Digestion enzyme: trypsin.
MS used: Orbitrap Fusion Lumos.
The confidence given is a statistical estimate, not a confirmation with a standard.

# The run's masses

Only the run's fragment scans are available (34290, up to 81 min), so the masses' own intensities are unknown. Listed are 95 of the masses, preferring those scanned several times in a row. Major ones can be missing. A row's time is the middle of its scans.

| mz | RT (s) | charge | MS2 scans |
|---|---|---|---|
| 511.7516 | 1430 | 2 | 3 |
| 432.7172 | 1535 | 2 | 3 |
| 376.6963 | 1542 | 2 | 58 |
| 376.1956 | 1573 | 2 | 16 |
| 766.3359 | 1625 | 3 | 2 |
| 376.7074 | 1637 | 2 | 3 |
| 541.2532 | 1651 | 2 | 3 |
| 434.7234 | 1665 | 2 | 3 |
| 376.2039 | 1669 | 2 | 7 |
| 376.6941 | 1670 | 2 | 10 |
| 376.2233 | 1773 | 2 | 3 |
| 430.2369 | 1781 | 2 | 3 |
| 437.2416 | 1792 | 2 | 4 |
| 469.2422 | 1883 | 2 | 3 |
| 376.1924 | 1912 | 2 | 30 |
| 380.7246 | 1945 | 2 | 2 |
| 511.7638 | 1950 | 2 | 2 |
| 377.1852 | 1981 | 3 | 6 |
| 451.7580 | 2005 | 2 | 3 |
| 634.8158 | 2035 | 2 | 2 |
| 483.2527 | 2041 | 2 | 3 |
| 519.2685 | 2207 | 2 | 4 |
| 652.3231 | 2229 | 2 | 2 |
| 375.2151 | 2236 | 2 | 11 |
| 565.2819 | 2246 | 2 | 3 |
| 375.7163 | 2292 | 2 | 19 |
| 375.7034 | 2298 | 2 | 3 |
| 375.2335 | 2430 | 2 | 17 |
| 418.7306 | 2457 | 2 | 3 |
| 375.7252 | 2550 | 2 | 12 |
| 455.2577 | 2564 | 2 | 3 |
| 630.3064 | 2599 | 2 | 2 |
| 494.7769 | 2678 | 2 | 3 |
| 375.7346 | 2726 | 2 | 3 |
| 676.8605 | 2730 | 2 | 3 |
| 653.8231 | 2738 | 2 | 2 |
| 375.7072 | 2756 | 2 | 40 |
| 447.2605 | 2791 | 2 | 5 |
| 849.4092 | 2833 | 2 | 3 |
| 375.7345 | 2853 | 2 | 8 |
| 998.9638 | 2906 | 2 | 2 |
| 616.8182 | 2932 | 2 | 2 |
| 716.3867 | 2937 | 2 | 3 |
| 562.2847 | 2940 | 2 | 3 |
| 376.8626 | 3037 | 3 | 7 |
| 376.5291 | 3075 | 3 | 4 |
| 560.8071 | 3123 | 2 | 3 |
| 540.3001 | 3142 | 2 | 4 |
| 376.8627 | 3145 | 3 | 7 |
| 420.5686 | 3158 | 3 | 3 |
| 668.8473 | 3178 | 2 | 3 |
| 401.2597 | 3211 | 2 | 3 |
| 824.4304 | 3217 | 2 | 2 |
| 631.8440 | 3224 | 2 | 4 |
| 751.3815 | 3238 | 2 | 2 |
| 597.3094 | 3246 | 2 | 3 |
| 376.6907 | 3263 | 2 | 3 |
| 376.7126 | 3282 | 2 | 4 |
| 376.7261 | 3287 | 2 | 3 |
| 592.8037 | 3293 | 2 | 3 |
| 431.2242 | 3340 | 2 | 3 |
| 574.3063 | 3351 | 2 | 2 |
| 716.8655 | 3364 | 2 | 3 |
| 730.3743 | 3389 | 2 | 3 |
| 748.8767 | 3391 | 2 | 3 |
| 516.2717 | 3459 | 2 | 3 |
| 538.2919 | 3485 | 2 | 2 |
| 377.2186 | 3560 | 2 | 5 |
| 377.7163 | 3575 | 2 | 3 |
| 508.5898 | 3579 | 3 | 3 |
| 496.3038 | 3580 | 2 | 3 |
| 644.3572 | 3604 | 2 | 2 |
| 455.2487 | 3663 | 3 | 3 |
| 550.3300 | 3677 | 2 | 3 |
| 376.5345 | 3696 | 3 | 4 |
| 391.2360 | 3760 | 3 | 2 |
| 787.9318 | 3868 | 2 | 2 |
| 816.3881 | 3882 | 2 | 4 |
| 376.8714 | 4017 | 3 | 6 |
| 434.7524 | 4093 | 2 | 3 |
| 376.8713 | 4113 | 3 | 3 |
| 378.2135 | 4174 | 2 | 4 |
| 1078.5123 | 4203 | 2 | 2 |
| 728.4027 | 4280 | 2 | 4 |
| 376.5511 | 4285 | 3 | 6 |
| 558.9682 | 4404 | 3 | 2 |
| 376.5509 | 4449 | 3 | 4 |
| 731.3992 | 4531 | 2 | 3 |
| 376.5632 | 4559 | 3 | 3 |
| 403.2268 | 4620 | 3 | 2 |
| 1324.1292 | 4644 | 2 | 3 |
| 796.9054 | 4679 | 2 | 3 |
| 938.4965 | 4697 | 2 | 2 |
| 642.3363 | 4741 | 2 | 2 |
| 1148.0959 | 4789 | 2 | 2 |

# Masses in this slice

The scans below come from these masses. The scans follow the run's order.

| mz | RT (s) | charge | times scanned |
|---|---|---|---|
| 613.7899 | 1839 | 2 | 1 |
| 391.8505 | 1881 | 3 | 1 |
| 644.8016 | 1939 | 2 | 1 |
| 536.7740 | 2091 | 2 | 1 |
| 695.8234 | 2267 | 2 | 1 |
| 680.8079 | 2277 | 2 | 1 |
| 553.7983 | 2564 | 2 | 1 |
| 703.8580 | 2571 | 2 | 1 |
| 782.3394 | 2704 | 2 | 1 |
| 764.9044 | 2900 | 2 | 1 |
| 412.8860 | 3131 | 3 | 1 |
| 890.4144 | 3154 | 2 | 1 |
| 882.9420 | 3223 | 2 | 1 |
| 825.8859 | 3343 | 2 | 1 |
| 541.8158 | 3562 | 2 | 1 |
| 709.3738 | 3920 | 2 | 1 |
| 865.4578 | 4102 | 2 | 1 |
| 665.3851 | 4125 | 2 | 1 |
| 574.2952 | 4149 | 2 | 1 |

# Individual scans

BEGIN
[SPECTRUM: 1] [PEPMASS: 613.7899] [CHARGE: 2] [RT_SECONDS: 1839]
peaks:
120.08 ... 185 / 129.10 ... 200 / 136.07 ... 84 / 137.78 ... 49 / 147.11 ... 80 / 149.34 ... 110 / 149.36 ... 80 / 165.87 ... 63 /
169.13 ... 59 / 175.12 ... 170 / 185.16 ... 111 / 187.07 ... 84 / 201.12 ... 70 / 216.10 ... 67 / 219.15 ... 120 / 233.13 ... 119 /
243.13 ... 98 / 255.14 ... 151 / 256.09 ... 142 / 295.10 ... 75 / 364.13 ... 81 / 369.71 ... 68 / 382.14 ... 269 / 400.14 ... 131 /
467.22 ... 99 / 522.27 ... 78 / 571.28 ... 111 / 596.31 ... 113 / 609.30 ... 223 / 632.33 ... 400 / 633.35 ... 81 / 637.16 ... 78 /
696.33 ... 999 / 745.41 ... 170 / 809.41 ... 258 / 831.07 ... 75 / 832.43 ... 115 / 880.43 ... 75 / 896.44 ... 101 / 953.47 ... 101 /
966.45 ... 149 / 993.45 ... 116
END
Ions assigned: 175.12 is y1 +R; 522.27 is y4 +SM[+15.9949]L; 609.30 is y5 +S; 696.33 is y6 +S; 809.41 is y7 +I; 896.44 is y8 +S; 953.47 is y9 +G; 187.07 is b2 +EG; 632.33 is y6-CH4SO; 745.41 is y7-CH4SO; 256.09 is b3-H2O; 400.14 is b5-H2O
Top hit: EGSGSISSSM[+15.9949]LR
Probability correct: 99%

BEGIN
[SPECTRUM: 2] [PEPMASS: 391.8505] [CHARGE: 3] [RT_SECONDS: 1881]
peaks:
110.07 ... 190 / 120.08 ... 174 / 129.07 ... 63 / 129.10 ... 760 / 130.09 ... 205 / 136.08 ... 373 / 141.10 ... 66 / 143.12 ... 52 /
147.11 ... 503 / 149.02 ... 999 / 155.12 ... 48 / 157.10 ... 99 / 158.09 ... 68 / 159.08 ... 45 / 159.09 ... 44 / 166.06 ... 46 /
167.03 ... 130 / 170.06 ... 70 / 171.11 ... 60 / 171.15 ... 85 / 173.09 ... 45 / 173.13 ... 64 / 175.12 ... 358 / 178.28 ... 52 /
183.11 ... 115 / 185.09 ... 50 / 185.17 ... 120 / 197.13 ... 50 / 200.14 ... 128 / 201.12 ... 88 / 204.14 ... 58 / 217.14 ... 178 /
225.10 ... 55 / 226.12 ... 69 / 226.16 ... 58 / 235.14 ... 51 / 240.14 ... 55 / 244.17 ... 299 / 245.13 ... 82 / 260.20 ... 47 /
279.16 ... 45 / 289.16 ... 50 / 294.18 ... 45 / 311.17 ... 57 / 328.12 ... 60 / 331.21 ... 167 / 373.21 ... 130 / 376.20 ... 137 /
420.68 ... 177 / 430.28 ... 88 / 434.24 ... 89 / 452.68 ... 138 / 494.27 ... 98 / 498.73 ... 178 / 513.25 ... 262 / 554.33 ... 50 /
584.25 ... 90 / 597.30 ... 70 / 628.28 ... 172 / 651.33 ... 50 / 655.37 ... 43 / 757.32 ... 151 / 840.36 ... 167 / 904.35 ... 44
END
Ions assigned: 175.12 is y1 +R; 289.16 is y2 +N; 376.20 is y3 +S; 513.25 is y4 +H; 628.28 is y5 +D; 757.32 is y6 +E; 904.35 is y7 +M[+15.9949]; 452.68 is y7 2+; 171.11 is b2 +LG; 158.09 is y1-NH3; 840.36 is y7-CH4SO; 420.68 is y7-CH4SO 2+; 143.12 is a2; 110.07 is H immonium
Top hit: LGVM[+15.9949]EDHSNR
Probability correct: 99%

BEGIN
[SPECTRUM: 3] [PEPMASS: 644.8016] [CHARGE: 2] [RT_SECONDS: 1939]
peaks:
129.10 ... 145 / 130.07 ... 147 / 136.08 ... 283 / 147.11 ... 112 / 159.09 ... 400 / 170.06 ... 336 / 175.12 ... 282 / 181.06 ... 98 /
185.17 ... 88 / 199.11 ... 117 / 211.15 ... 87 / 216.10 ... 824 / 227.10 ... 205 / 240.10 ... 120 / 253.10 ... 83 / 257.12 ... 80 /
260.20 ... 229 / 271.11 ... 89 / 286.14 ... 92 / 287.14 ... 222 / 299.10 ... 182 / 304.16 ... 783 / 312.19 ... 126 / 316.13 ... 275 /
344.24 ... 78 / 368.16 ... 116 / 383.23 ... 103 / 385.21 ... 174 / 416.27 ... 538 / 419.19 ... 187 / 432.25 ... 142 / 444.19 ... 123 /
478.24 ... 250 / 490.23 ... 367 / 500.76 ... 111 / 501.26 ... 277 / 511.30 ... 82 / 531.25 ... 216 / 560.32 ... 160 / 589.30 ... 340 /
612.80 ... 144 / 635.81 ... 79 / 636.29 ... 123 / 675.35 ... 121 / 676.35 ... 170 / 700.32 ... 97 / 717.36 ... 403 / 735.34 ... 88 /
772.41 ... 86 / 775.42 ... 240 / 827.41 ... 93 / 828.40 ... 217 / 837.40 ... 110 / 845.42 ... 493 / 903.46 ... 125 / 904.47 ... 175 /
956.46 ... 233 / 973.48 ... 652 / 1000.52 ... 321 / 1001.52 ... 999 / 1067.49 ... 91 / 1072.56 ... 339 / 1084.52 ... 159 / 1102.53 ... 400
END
Ions assigned: 175.12 is y1 +R; 304.16 is y2 +E; 419.19 is y3 +D; 490.23 is y4 +A; 589.30 is y5 +V; 717.36 is y6 +Q; 845.42 is y7 +Q; 973.48 is y8 +Q; 1102.53 is y9 +E; 316.13 is b2 +WE; 444.19 is b3 +Q; 287.14 is y2-NH3; 286.14 is y5-H2O 2+; 827.41 is y7-H2O; 828.40 is y7-NH3; 956.46 is y8-NH3; 478.24 is y8-H2O 2+; 1084.52 is y9-H2O; 635.81 is parent-H2O 2+; 636.29 is parent-NH3 2+; 257.12 is internal QQ; 159.09 is W immonium
Top hit: WEQQQVADER
Probability correct: 99%

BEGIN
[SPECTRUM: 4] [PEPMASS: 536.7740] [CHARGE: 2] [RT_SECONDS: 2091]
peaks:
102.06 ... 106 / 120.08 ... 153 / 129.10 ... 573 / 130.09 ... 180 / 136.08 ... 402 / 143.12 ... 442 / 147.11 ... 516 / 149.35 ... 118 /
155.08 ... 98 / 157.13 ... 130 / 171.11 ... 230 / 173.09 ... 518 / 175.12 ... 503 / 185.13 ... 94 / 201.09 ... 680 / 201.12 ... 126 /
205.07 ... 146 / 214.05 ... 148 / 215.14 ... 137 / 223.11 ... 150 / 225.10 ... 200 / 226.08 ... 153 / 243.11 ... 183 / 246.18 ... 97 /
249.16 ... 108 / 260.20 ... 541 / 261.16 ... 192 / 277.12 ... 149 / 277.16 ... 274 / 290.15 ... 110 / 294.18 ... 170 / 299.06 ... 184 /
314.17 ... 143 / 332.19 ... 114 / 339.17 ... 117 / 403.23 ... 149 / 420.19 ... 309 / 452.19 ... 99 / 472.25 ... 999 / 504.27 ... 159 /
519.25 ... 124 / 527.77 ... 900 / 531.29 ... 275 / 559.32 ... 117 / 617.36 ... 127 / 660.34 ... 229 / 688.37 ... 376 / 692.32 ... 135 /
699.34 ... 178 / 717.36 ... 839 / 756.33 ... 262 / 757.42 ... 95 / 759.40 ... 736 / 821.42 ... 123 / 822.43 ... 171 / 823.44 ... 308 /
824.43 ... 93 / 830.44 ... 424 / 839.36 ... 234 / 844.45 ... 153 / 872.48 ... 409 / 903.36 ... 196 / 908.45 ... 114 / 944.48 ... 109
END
Ions assigned: 175.12 is y1 +R; 290.15 is y2 +D; 403.23 is y3 +L; 531.29 is y4 +Q; 660.34 is y5 +E; 717.36 is y6 +G; 830.44 is y7 +L; 944.48 is y8 +N; 243.11 is b2 +QN; 225.10 is b2-H2O; 226.08 is b2-NH3; 339.17 is b3-NH3; 527.77 is parent-H2O 2+; 102.06 is E immonium
Top hit: QNLGEQLDR
Probability correct: 99%

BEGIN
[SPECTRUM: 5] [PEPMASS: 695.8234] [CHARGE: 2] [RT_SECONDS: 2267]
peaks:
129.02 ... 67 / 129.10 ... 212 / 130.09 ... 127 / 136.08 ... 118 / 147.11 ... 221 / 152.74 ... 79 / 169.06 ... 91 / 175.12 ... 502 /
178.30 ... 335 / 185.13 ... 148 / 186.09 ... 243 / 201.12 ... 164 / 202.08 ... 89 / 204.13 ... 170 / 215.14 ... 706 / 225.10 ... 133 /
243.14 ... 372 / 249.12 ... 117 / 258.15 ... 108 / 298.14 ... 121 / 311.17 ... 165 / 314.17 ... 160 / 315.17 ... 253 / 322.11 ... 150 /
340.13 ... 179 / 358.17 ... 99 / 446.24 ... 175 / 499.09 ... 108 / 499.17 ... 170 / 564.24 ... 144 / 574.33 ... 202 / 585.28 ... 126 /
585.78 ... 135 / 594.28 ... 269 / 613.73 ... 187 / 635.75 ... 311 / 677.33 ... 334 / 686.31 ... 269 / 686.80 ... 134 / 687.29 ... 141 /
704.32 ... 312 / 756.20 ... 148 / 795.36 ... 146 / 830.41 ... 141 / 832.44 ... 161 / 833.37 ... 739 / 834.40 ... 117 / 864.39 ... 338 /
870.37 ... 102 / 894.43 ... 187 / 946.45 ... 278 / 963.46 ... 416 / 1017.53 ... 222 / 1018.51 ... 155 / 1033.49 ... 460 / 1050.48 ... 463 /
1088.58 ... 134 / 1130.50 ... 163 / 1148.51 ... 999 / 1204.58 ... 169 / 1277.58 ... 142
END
Ions assigned: 175.12 is y1 +R; 446.24 is y4 +EAA; 704.32 is y6 +EE; 833.37 is y7 +E; 946.45 is y8 +L; 1033.49 is y9 +S; 1148.51 is y10 +D; 243.14 is b2 +LE; 358.17 is b3 +D; 686.31 is y6-H2O; 687.29 is y6-NH3; 1130.50 is y10-H2O; 215.14 is a2
Top hit: LEDSLEEEEAAR
Probability correct: 99%

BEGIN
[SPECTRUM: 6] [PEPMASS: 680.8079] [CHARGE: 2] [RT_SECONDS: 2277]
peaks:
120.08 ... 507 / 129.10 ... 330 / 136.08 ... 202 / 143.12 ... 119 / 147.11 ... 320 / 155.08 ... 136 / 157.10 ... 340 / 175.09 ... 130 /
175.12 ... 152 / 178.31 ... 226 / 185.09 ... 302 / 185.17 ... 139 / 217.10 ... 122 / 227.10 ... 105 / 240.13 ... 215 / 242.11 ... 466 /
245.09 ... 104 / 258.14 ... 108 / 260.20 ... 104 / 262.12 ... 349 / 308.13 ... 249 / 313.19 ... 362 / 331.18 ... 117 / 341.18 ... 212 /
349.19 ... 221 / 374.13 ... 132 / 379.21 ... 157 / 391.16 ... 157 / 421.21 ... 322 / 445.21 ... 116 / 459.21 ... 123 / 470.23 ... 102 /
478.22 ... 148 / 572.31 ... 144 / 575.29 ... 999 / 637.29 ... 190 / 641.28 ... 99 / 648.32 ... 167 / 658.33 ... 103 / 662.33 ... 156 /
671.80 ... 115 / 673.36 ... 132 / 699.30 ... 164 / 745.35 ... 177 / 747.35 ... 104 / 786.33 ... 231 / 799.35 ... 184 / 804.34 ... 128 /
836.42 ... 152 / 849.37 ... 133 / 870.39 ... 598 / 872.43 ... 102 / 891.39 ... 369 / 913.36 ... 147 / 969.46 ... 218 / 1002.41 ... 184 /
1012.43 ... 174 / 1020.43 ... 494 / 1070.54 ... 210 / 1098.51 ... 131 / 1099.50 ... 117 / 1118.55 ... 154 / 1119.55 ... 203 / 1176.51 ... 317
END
Ions assigned: 147.11 is y1 +K; 478.22 is y4 +SED; 641.28 is y5 +Y; 799.35 is y7 +SA; 870.39 is y8 +A; 969.46 is y9 +V; 262.12 is b2 +FN; 391.16 is b3 +E; 129.10 is y1-H2O; 245.09 is b2-NH3; 374.13 is b3-NH3; 240.13 is internal VAS-H2O; 258.14 is internal VAS; 120.08 is F immonium; 136.08 is Y immonium
Top hit: FNEVASAYSEDK via the M+1 peak
Probability correct: 99%

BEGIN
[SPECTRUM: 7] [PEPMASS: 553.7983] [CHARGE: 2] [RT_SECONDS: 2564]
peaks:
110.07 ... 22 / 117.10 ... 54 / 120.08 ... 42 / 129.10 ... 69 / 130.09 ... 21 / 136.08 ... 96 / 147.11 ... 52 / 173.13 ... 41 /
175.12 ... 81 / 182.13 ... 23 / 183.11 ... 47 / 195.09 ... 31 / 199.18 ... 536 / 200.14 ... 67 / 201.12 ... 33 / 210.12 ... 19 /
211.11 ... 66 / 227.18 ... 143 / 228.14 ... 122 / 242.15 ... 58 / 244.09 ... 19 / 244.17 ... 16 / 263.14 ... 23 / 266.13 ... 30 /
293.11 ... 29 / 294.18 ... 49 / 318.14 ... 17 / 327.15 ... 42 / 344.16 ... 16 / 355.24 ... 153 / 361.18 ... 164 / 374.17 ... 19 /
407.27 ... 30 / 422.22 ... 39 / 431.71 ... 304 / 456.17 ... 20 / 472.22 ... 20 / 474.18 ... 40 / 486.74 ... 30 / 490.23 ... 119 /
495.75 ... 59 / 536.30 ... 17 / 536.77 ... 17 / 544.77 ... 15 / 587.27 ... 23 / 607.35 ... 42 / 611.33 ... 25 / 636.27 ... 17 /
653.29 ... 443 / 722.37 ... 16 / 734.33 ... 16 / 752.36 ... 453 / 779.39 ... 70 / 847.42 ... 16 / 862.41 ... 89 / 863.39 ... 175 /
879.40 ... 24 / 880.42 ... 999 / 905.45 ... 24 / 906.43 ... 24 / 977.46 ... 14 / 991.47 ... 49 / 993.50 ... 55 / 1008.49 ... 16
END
Ions assigned: 175.12 is y1 +R; 361.18 is y3 +GE; 490.23 is y4 +E; 653.29 is y5 +Y; 327.15 is y5 2+; 752.36 is y6 +V; 880.42 is y7 +Q; 993.50 is y8 +I; 227.18 is b2 +LI; 355.24 is b3 +Q; 344.16 is y3-NH3; 472.22 is y4-H2O; 636.27 is y5-NH3; 318.14 is y5-H2O 2+; 862.41 is y7-H2O; 863.39 is y7-NH3; 431.71 is y7-H2O 2+; 199.18 is a2; 200.14 is internal QV-CO; 228.14 is internal QV; 242.15 is internal IQ; 263.14 is internal VY; 293.11 is internal YE; 136.08 is Y immonium
Top hit: LIQVYEGER
Probability correct: 99%

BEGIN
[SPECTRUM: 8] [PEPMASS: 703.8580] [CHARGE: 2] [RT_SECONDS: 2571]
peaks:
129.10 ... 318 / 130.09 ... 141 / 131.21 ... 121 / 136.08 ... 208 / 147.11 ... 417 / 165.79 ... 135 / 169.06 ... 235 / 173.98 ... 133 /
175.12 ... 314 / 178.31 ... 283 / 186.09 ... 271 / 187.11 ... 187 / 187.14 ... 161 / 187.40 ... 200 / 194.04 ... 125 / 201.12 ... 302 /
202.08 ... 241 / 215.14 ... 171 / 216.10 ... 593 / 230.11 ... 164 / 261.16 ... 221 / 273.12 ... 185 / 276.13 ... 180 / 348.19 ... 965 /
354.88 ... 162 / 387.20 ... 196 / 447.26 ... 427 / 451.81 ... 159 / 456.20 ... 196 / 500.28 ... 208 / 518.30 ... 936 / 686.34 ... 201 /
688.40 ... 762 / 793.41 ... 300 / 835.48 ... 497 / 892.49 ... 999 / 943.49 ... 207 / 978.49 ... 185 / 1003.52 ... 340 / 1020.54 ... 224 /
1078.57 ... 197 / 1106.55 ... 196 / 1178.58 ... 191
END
Ions assigned: 147.11 is y1 +K; 261.16 is y3 +GG; 348.19 is y4 +S; 447.26 is y5 +V; 518.30 is y6 +A; 688.40 is y8 +GI; 835.48 is y9 +F; 892.49 is y10 +G; 1020.54 is y11 +Q; 186.09 is b2 +AN; 273.12 is b3 +S; 129.10 is y1-H2O; 130.09 is y1-NH3; 187.11 is y2-NH3; 500.28 is y6-H2O; 1003.52 is y11-NH3; 169.06 is b2-NH3; 202.08 is internal NS
Top hit: ANSNQGFGIAVSGGK
Probability correct: 99%

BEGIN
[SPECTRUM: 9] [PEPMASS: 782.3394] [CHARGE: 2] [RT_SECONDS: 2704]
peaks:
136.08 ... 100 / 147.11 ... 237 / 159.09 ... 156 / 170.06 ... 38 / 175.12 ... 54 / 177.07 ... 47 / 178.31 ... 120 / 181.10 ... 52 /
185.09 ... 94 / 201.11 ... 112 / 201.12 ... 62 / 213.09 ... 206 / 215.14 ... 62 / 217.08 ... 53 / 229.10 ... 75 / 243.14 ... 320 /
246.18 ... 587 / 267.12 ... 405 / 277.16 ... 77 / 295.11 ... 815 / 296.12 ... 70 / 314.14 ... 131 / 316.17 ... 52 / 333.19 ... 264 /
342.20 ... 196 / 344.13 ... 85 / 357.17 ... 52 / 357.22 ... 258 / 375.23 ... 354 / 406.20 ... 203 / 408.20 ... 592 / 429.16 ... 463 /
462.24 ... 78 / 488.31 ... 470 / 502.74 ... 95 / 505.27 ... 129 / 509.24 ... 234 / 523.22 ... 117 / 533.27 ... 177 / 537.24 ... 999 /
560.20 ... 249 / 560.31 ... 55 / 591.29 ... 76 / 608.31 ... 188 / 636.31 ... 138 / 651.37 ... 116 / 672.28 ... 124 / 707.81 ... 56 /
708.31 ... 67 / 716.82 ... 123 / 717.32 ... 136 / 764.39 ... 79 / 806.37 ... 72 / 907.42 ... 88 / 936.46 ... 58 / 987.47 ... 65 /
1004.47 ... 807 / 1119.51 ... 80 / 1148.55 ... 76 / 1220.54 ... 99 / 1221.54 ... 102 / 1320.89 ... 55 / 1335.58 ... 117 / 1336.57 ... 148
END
Ions assigned: 147.11 is y1 +K; 333.19 is y2 +W; 462.24 is y3 +E; 533.27 is y4 +A; 806.37 is y7 +ASD; 907.42 is y8 +T; 1004.47 is y9 +P; 502.74 is y9 2+; 1119.51 is y10 +D; 1335.58 is y12 +DT; 716.82 is y13 2+ +P; 229.10 is b2 +MP; 344.13 is b3 +D; 560.20 is b5 +TD; 316.17 is y2-NH3; 717.32 is y6-H2O; 707.81 is y13-H2O 2+; 201.11 is a2; 296.12 is internal PDT-H2O; 314.14 is internal PDT; 429.16 is internal PDTD; 159.09 is W immonium; 708.31 is y13-H2O 2+ isotope; 1336.57 is y12 isotope
Top hit: MPDTDPTASDAEWK
Probability correct: 99%

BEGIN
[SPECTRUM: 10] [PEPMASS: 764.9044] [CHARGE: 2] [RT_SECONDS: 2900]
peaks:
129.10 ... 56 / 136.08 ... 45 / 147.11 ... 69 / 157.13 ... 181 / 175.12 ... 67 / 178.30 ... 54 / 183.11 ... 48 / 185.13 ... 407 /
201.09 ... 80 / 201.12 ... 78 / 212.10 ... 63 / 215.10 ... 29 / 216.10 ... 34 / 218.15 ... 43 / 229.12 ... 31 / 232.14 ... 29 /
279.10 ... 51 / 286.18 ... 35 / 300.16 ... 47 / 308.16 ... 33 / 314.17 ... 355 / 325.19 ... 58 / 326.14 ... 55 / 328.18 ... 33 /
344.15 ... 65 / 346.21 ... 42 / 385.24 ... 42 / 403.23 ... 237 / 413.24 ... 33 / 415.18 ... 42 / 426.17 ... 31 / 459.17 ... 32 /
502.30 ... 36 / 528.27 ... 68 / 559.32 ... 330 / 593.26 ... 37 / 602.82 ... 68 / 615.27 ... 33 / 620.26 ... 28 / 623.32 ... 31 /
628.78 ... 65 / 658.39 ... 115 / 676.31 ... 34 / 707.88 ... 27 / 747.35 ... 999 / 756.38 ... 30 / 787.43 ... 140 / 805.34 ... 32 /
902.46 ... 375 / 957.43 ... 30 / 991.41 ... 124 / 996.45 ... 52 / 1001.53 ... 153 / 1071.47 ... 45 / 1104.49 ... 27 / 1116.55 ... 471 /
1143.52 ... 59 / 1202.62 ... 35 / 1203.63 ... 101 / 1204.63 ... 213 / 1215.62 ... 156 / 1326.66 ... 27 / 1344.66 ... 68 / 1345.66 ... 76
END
Ions assigned: 147.11 is y1 +K; 218.15 is y2 +A; 346.21 is y4 +GA; 403.23 is y5 +G; 502.30 is y6 +V; 559.32 is y7 +G; 658.39 is y8 +V; 787.43 is y9 +E; 902.46 is y10 +D; 1001.53 is y11 +V; 1116.55 is y12 +N[+0.9840]; 1215.62 is y13 +V; 1344.66 is y14 +E; 185.13 is b2 +LA; 314.17 is b3 +E; 413.24 is b4 +V; 528.27 is b5 +N[+0.9840]; 129.10 is y1-H2O; 201.12 is y2-NH3; 1326.66 is y14-H2O; 157.13 is a2; 286.18 is a3; 756.38 is parent-NH3 2+; 201.09 is internal AE; 215.10 is internal VN[+0.9840]; 229.12 is internal EV; 300.16 is internal AEV; 326.14 is internal EVN[+0.9840]-H2O; 344.15 is internal EVN[+0.9840]; 415.18 is internal AEVN[+0.9840]; 459.17 is internal N[+0.9840]VDE; 1345.66 is y14 isotope
Top hit: LAEVN[+0.9840]VDEVGVGGAAK
Probability correct: 99%

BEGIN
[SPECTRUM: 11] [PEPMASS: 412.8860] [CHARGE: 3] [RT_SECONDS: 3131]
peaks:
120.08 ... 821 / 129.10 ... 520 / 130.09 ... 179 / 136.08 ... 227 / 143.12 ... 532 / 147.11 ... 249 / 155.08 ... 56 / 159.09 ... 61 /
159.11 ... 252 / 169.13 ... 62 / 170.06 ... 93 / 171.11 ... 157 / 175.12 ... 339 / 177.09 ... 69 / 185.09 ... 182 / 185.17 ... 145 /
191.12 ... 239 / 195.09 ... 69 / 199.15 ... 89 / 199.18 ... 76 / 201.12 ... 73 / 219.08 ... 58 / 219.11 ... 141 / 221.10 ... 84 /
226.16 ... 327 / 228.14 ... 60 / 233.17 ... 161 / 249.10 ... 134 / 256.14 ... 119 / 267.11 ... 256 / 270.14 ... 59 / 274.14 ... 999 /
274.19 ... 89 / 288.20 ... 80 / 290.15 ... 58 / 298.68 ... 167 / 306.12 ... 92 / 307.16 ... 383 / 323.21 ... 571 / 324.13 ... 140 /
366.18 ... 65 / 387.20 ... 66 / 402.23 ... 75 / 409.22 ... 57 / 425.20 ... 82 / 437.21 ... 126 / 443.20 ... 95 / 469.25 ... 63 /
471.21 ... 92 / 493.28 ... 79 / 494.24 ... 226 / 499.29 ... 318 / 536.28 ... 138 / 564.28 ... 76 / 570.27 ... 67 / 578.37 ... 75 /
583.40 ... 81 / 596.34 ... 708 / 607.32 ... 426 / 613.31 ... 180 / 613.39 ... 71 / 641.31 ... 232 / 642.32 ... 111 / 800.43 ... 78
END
Ions assigned: 177.09 is y2 +SA; 274.14 is y3 +P; 402.23 is y4 +K; 499.29 is y5 +P; 596.34 is y6 +P; 298.68 is y6 2+; 800.43 is y8 +GF; 469.25 is y9 2+ +H; 171.11 is b2 +AV; 437.21 is b4 +EH; 219.11 is b4 2+; 494.24 is b5 +G; 641.31 is b6 +F; 143.12 is a2; 409.22 is a4; 613.31 is a6; 306.12 is internal EHG-H2O; 323.21 is internal PPK; 324.13 is internal EHG; 366.18 is internal VEH; 120.08 is F immonium
Top hit: AVEHGFPPKPSA
Probability correct: 99%

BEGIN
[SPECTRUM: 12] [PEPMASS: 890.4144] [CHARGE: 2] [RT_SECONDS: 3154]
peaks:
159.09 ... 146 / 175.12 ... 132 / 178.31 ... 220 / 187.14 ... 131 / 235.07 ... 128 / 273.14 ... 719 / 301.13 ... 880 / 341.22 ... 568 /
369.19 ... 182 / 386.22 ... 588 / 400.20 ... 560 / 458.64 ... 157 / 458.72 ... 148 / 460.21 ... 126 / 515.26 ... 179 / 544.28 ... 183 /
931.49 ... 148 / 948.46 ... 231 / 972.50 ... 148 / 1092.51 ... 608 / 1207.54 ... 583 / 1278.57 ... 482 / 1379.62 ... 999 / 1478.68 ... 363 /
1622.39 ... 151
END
Ions assigned: 175.12 is y1 +R; 948.46 is y9; 1092.51 is y11 +GS; 1207.54 is y12 +D; 1278.57 is y13 +A; 1379.62 is y14 +T; 1478.68 is y15 +V; 159.09 is W immonium
Top hit: DWVTADGSSGFPAEANR
Probability correct: 90%

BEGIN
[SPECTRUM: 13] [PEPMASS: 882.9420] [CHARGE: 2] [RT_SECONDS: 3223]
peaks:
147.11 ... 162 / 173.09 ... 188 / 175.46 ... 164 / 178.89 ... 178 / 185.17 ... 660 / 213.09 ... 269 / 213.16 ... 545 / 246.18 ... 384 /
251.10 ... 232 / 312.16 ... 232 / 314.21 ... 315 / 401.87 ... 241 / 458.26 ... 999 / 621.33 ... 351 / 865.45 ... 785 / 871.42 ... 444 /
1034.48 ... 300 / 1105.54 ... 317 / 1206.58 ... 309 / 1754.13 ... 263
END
Ions assigned: 147.11 is y1 +K; 246.18 is y2 +V; 458.26 is y4 +PD; 621.33 is y5 +Y; 871.42 is y7 +SY; 1034.48 is y8 +Y; 1206.58 is y10 +TA; 213.16 is b2 +VL; 314.21 is b3 +T; 185.17 is a2; 173.09 is internal TA; 213.09 is internal PD; 251.10 is internal YS
Top hit: VLTASSTAYSYYPDVK
Probability correct: 99%

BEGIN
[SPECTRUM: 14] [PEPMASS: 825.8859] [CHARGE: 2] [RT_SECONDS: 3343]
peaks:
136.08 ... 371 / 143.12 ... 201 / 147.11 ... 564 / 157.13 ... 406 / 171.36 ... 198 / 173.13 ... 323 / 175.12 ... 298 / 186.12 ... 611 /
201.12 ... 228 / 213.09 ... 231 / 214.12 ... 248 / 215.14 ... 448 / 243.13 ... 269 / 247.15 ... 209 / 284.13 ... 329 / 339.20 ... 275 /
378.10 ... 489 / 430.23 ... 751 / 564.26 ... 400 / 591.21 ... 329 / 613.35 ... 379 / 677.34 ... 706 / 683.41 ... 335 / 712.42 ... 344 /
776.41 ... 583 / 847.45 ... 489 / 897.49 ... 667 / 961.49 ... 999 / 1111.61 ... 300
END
Ions assigned: 175.12 is y1 +R; 564.26 is y4 +NQM[+15.9949]; 677.34 is y5 +L; 776.41 is y6 +V; 847.45 is y7 +A; 961.49 is y8 +N; 214.12 is b2 +NV; 591.21 is b5 +M[+15.9949]DD; 712.42 is y6-CH4SO; 897.49 is y8-CH4SO; 186.12 is a2; 378.10 is internal M[+15.9949]DD
Top hit: NVM[+15.9949]DDVNAVLNQM[+15.9949]R
Probability correct: 99%

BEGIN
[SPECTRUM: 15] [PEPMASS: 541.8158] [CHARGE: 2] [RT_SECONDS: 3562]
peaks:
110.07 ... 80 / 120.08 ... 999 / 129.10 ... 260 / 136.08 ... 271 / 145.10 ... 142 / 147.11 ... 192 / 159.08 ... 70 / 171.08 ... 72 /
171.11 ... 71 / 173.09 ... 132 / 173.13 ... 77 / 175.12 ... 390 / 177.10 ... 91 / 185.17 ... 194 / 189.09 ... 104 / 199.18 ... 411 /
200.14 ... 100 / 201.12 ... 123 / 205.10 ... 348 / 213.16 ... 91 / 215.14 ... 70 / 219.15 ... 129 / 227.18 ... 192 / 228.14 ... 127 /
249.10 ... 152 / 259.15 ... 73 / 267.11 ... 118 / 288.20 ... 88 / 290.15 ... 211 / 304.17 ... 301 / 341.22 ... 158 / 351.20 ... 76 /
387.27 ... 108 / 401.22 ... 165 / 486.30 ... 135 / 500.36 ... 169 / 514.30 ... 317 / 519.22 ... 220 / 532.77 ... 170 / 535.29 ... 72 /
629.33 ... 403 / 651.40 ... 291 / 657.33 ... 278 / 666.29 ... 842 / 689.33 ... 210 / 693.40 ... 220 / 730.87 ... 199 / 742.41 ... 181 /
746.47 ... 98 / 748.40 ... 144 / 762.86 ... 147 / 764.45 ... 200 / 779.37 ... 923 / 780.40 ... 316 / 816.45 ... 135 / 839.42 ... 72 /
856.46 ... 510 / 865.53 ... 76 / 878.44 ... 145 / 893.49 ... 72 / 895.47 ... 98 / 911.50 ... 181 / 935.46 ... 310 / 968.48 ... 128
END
Ions assigned: 175.12 is y1 +R; 304.17 is y2 +E; 401.22 is y3 +P; 514.30 is y4 +I; 629.33 is y5 +D; 742.41 is y6 +I; 856.46 is y7 +N; 227.18 is b2 +LL; 341.22 is b3 +N; 839.42 is y7-NH3; 199.18 is a2
Top hit: LLNIDIPER
Probability correct: 99%

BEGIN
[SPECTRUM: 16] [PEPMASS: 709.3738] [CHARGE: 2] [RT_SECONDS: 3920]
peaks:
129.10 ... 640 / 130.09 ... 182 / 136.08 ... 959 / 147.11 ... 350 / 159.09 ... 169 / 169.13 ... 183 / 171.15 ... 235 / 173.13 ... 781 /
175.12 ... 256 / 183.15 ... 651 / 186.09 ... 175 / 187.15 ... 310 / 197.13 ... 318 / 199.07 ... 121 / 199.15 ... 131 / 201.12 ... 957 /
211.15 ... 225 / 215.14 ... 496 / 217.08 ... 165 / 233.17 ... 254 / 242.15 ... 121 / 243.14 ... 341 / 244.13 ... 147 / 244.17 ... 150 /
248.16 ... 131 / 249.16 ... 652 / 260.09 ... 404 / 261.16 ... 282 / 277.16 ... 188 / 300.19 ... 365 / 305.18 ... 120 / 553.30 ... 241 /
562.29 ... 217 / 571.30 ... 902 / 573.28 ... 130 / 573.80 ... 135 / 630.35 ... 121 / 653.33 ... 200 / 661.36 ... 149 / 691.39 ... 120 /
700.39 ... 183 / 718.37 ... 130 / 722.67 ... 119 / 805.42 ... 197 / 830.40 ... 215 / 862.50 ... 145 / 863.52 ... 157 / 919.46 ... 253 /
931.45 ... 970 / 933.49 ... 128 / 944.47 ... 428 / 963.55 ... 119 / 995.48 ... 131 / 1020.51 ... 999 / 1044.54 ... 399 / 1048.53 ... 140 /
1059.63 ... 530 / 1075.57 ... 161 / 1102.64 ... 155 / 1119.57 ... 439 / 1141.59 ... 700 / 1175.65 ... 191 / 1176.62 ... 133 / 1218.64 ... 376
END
Ions assigned: 147.11 is y1 +K; 248.16 is y2 +T; 305.18 is y3 +G; 553.30 is y5 +TF; 830.40 is y7 +NY; 931.45 is y8 +T; 1044.54 is y9 +L; 1141.59 is y10 +P; 571.30 is y10 2+; 277.16 is b2 +LY; 129.10 is y1-H2O; 130.09 is y1-NH3; 562.29 is y10-H2O 2+; 249.16 is a2; 136.08 is Y immonium
Top hit: LYPLTNYTFGTK
Probability correct: 95%

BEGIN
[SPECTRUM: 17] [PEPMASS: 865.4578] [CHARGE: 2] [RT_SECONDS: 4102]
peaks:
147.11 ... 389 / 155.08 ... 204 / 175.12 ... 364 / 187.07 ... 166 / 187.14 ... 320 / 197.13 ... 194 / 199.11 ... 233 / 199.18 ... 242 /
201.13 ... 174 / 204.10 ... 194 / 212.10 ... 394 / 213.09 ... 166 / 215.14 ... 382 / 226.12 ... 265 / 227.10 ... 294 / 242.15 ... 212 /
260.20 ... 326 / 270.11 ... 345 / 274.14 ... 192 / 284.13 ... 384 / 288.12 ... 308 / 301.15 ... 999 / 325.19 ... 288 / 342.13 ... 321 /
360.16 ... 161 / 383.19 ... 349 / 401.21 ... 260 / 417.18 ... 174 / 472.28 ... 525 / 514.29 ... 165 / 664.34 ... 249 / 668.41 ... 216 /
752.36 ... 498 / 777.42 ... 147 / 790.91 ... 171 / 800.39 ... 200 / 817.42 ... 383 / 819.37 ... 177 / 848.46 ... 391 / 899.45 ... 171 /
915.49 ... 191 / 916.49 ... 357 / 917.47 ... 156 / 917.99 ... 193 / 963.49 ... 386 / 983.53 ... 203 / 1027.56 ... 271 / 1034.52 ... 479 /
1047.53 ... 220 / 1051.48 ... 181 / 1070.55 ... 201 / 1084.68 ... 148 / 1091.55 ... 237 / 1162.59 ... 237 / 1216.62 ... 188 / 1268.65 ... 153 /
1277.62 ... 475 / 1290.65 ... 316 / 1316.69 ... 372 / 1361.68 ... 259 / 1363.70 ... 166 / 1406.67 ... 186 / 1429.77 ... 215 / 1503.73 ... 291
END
Ions assigned: 204.10 is y2 +NA; 301.15 is y3 +P; 899.45 is y8; 1216.62 is y11 +VFA; 187.07 is b2 +DA; 288.12 is b3 +T; 401.21 is b4 +L; 514.29 is b5 +L; 1316.69 is b12; 1429.77 is b13 +L; 284.13 is y3-NH3; 270.11 is b3-H2O; 383.19 is b4-H2O; 325.19 is internal LPN
Top hit: DATLLVFANKQDLPNA
Probability correct: 99%

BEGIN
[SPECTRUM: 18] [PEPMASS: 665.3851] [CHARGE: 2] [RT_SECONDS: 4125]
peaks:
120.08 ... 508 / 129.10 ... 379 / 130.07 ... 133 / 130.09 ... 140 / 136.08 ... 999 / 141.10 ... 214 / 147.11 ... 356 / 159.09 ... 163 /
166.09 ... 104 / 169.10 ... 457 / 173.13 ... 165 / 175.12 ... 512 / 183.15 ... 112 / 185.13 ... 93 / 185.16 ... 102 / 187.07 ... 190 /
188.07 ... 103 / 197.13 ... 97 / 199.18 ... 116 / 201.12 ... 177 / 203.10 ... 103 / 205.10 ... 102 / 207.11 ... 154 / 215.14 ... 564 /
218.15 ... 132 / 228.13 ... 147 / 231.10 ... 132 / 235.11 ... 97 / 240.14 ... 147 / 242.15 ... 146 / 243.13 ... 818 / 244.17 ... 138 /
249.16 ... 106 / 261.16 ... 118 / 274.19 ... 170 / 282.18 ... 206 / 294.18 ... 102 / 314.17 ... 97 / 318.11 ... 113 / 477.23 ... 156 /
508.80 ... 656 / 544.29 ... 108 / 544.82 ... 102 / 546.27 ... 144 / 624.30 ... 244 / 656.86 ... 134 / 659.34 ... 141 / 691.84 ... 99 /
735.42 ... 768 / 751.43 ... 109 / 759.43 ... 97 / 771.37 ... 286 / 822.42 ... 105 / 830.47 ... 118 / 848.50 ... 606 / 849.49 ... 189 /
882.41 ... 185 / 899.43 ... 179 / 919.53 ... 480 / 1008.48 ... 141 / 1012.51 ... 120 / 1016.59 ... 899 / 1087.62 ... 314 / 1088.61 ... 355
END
Ions assigned: 175.12 is y1 +R; 274.19 is y2 +V; 735.42 is y6; 848.50 is y7 +L; 919.53 is y8 +A; 1016.59 is y9 +P; 508.80 is y9 2+; 1087.62 is y10 +A; 243.13 is b2 +LE; 314.17 is b3 +A; 215.14 is a2; 141.10 is internal AP-CO; 169.10 is internal AP; 173.13 is internal LS-CO; 185.13 is internal AL; 201.12 is internal LS; 228.13 is internal QV; 240.14 is internal APA; 282.18 is internal PAL; 120.08 is F immonium
Top hit: LEAPALSQVFVR
Probability correct: 99%

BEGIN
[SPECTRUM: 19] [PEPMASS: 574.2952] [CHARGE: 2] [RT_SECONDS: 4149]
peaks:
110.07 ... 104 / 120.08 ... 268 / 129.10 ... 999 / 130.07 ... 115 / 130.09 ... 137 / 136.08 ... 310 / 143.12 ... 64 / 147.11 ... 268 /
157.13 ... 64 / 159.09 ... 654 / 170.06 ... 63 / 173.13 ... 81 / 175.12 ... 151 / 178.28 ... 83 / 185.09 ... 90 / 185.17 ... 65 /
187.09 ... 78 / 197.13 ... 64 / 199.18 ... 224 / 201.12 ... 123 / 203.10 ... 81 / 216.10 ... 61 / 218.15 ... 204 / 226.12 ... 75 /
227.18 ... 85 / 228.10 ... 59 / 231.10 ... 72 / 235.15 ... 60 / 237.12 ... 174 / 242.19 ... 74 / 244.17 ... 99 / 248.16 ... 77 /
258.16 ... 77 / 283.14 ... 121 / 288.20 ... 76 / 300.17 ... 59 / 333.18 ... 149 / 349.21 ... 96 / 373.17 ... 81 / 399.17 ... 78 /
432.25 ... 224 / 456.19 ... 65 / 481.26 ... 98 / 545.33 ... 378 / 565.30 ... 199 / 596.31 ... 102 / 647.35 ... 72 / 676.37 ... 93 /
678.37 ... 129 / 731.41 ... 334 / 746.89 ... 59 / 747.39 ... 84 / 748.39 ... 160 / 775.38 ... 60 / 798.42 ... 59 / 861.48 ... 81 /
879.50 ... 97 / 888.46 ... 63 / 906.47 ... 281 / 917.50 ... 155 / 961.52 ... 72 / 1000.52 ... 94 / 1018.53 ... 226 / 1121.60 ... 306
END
Ions assigned: 147.11 is y1 +K; 218.15 is y2 +A; 333.18 is y3 +D; 432.25 is y4 +V; 545.33 is y5 +I; 731.41 is y6 +W; 917.50 is y7 +W; 1018.53 is y8 +T; 231.10 is b2 +ET; 129.10 is y1-H2O; 130.09 is y1-NH3; 201.12 is y2-NH3; 1000.52 is y8-H2O; 399.17 is b3-H2O; 203.10 is a2; 159.09 is W immonium
Top hit: ETWWIVDAK
Probability correct: 99%

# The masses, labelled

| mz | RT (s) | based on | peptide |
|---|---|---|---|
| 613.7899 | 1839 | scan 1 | EGSGSISSSM[+15.9949]LR |
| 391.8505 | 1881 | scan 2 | LGVM[+15.9949]EDHSNR |
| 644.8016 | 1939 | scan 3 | WEQQQVADER |
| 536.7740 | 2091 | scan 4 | QNLGEQLDR |
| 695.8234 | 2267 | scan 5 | LEDSLEEEEAAR |
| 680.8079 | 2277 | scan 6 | FNEVASAYSEDK via the M+1 peak |
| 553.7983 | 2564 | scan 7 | LIQVYEGER |
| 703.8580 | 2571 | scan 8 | ANSNQGFGIAVSGGK |
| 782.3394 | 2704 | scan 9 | MPDTDPTASDAEWK |
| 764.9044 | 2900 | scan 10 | LAEVN[+0.9840]VDEVGVGGAAK |
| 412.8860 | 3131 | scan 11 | AVEHGFPPKPSA |
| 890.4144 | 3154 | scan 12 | DWVTADGSSGFPAEANR |
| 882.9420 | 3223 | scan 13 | VLTASSTAYSYYPDVK |
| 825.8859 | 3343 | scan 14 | NVM[+15.9949]DDVNAVLNQM[+15.9949]R |
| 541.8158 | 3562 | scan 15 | LLNIDIPER |
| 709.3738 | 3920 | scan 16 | LYPLTNYTFGTK |
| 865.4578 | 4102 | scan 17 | DATLLVFANKQDLPNA |
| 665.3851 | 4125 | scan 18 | LEAPALSQVFVR |
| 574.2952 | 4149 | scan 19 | ETWWIVDAK |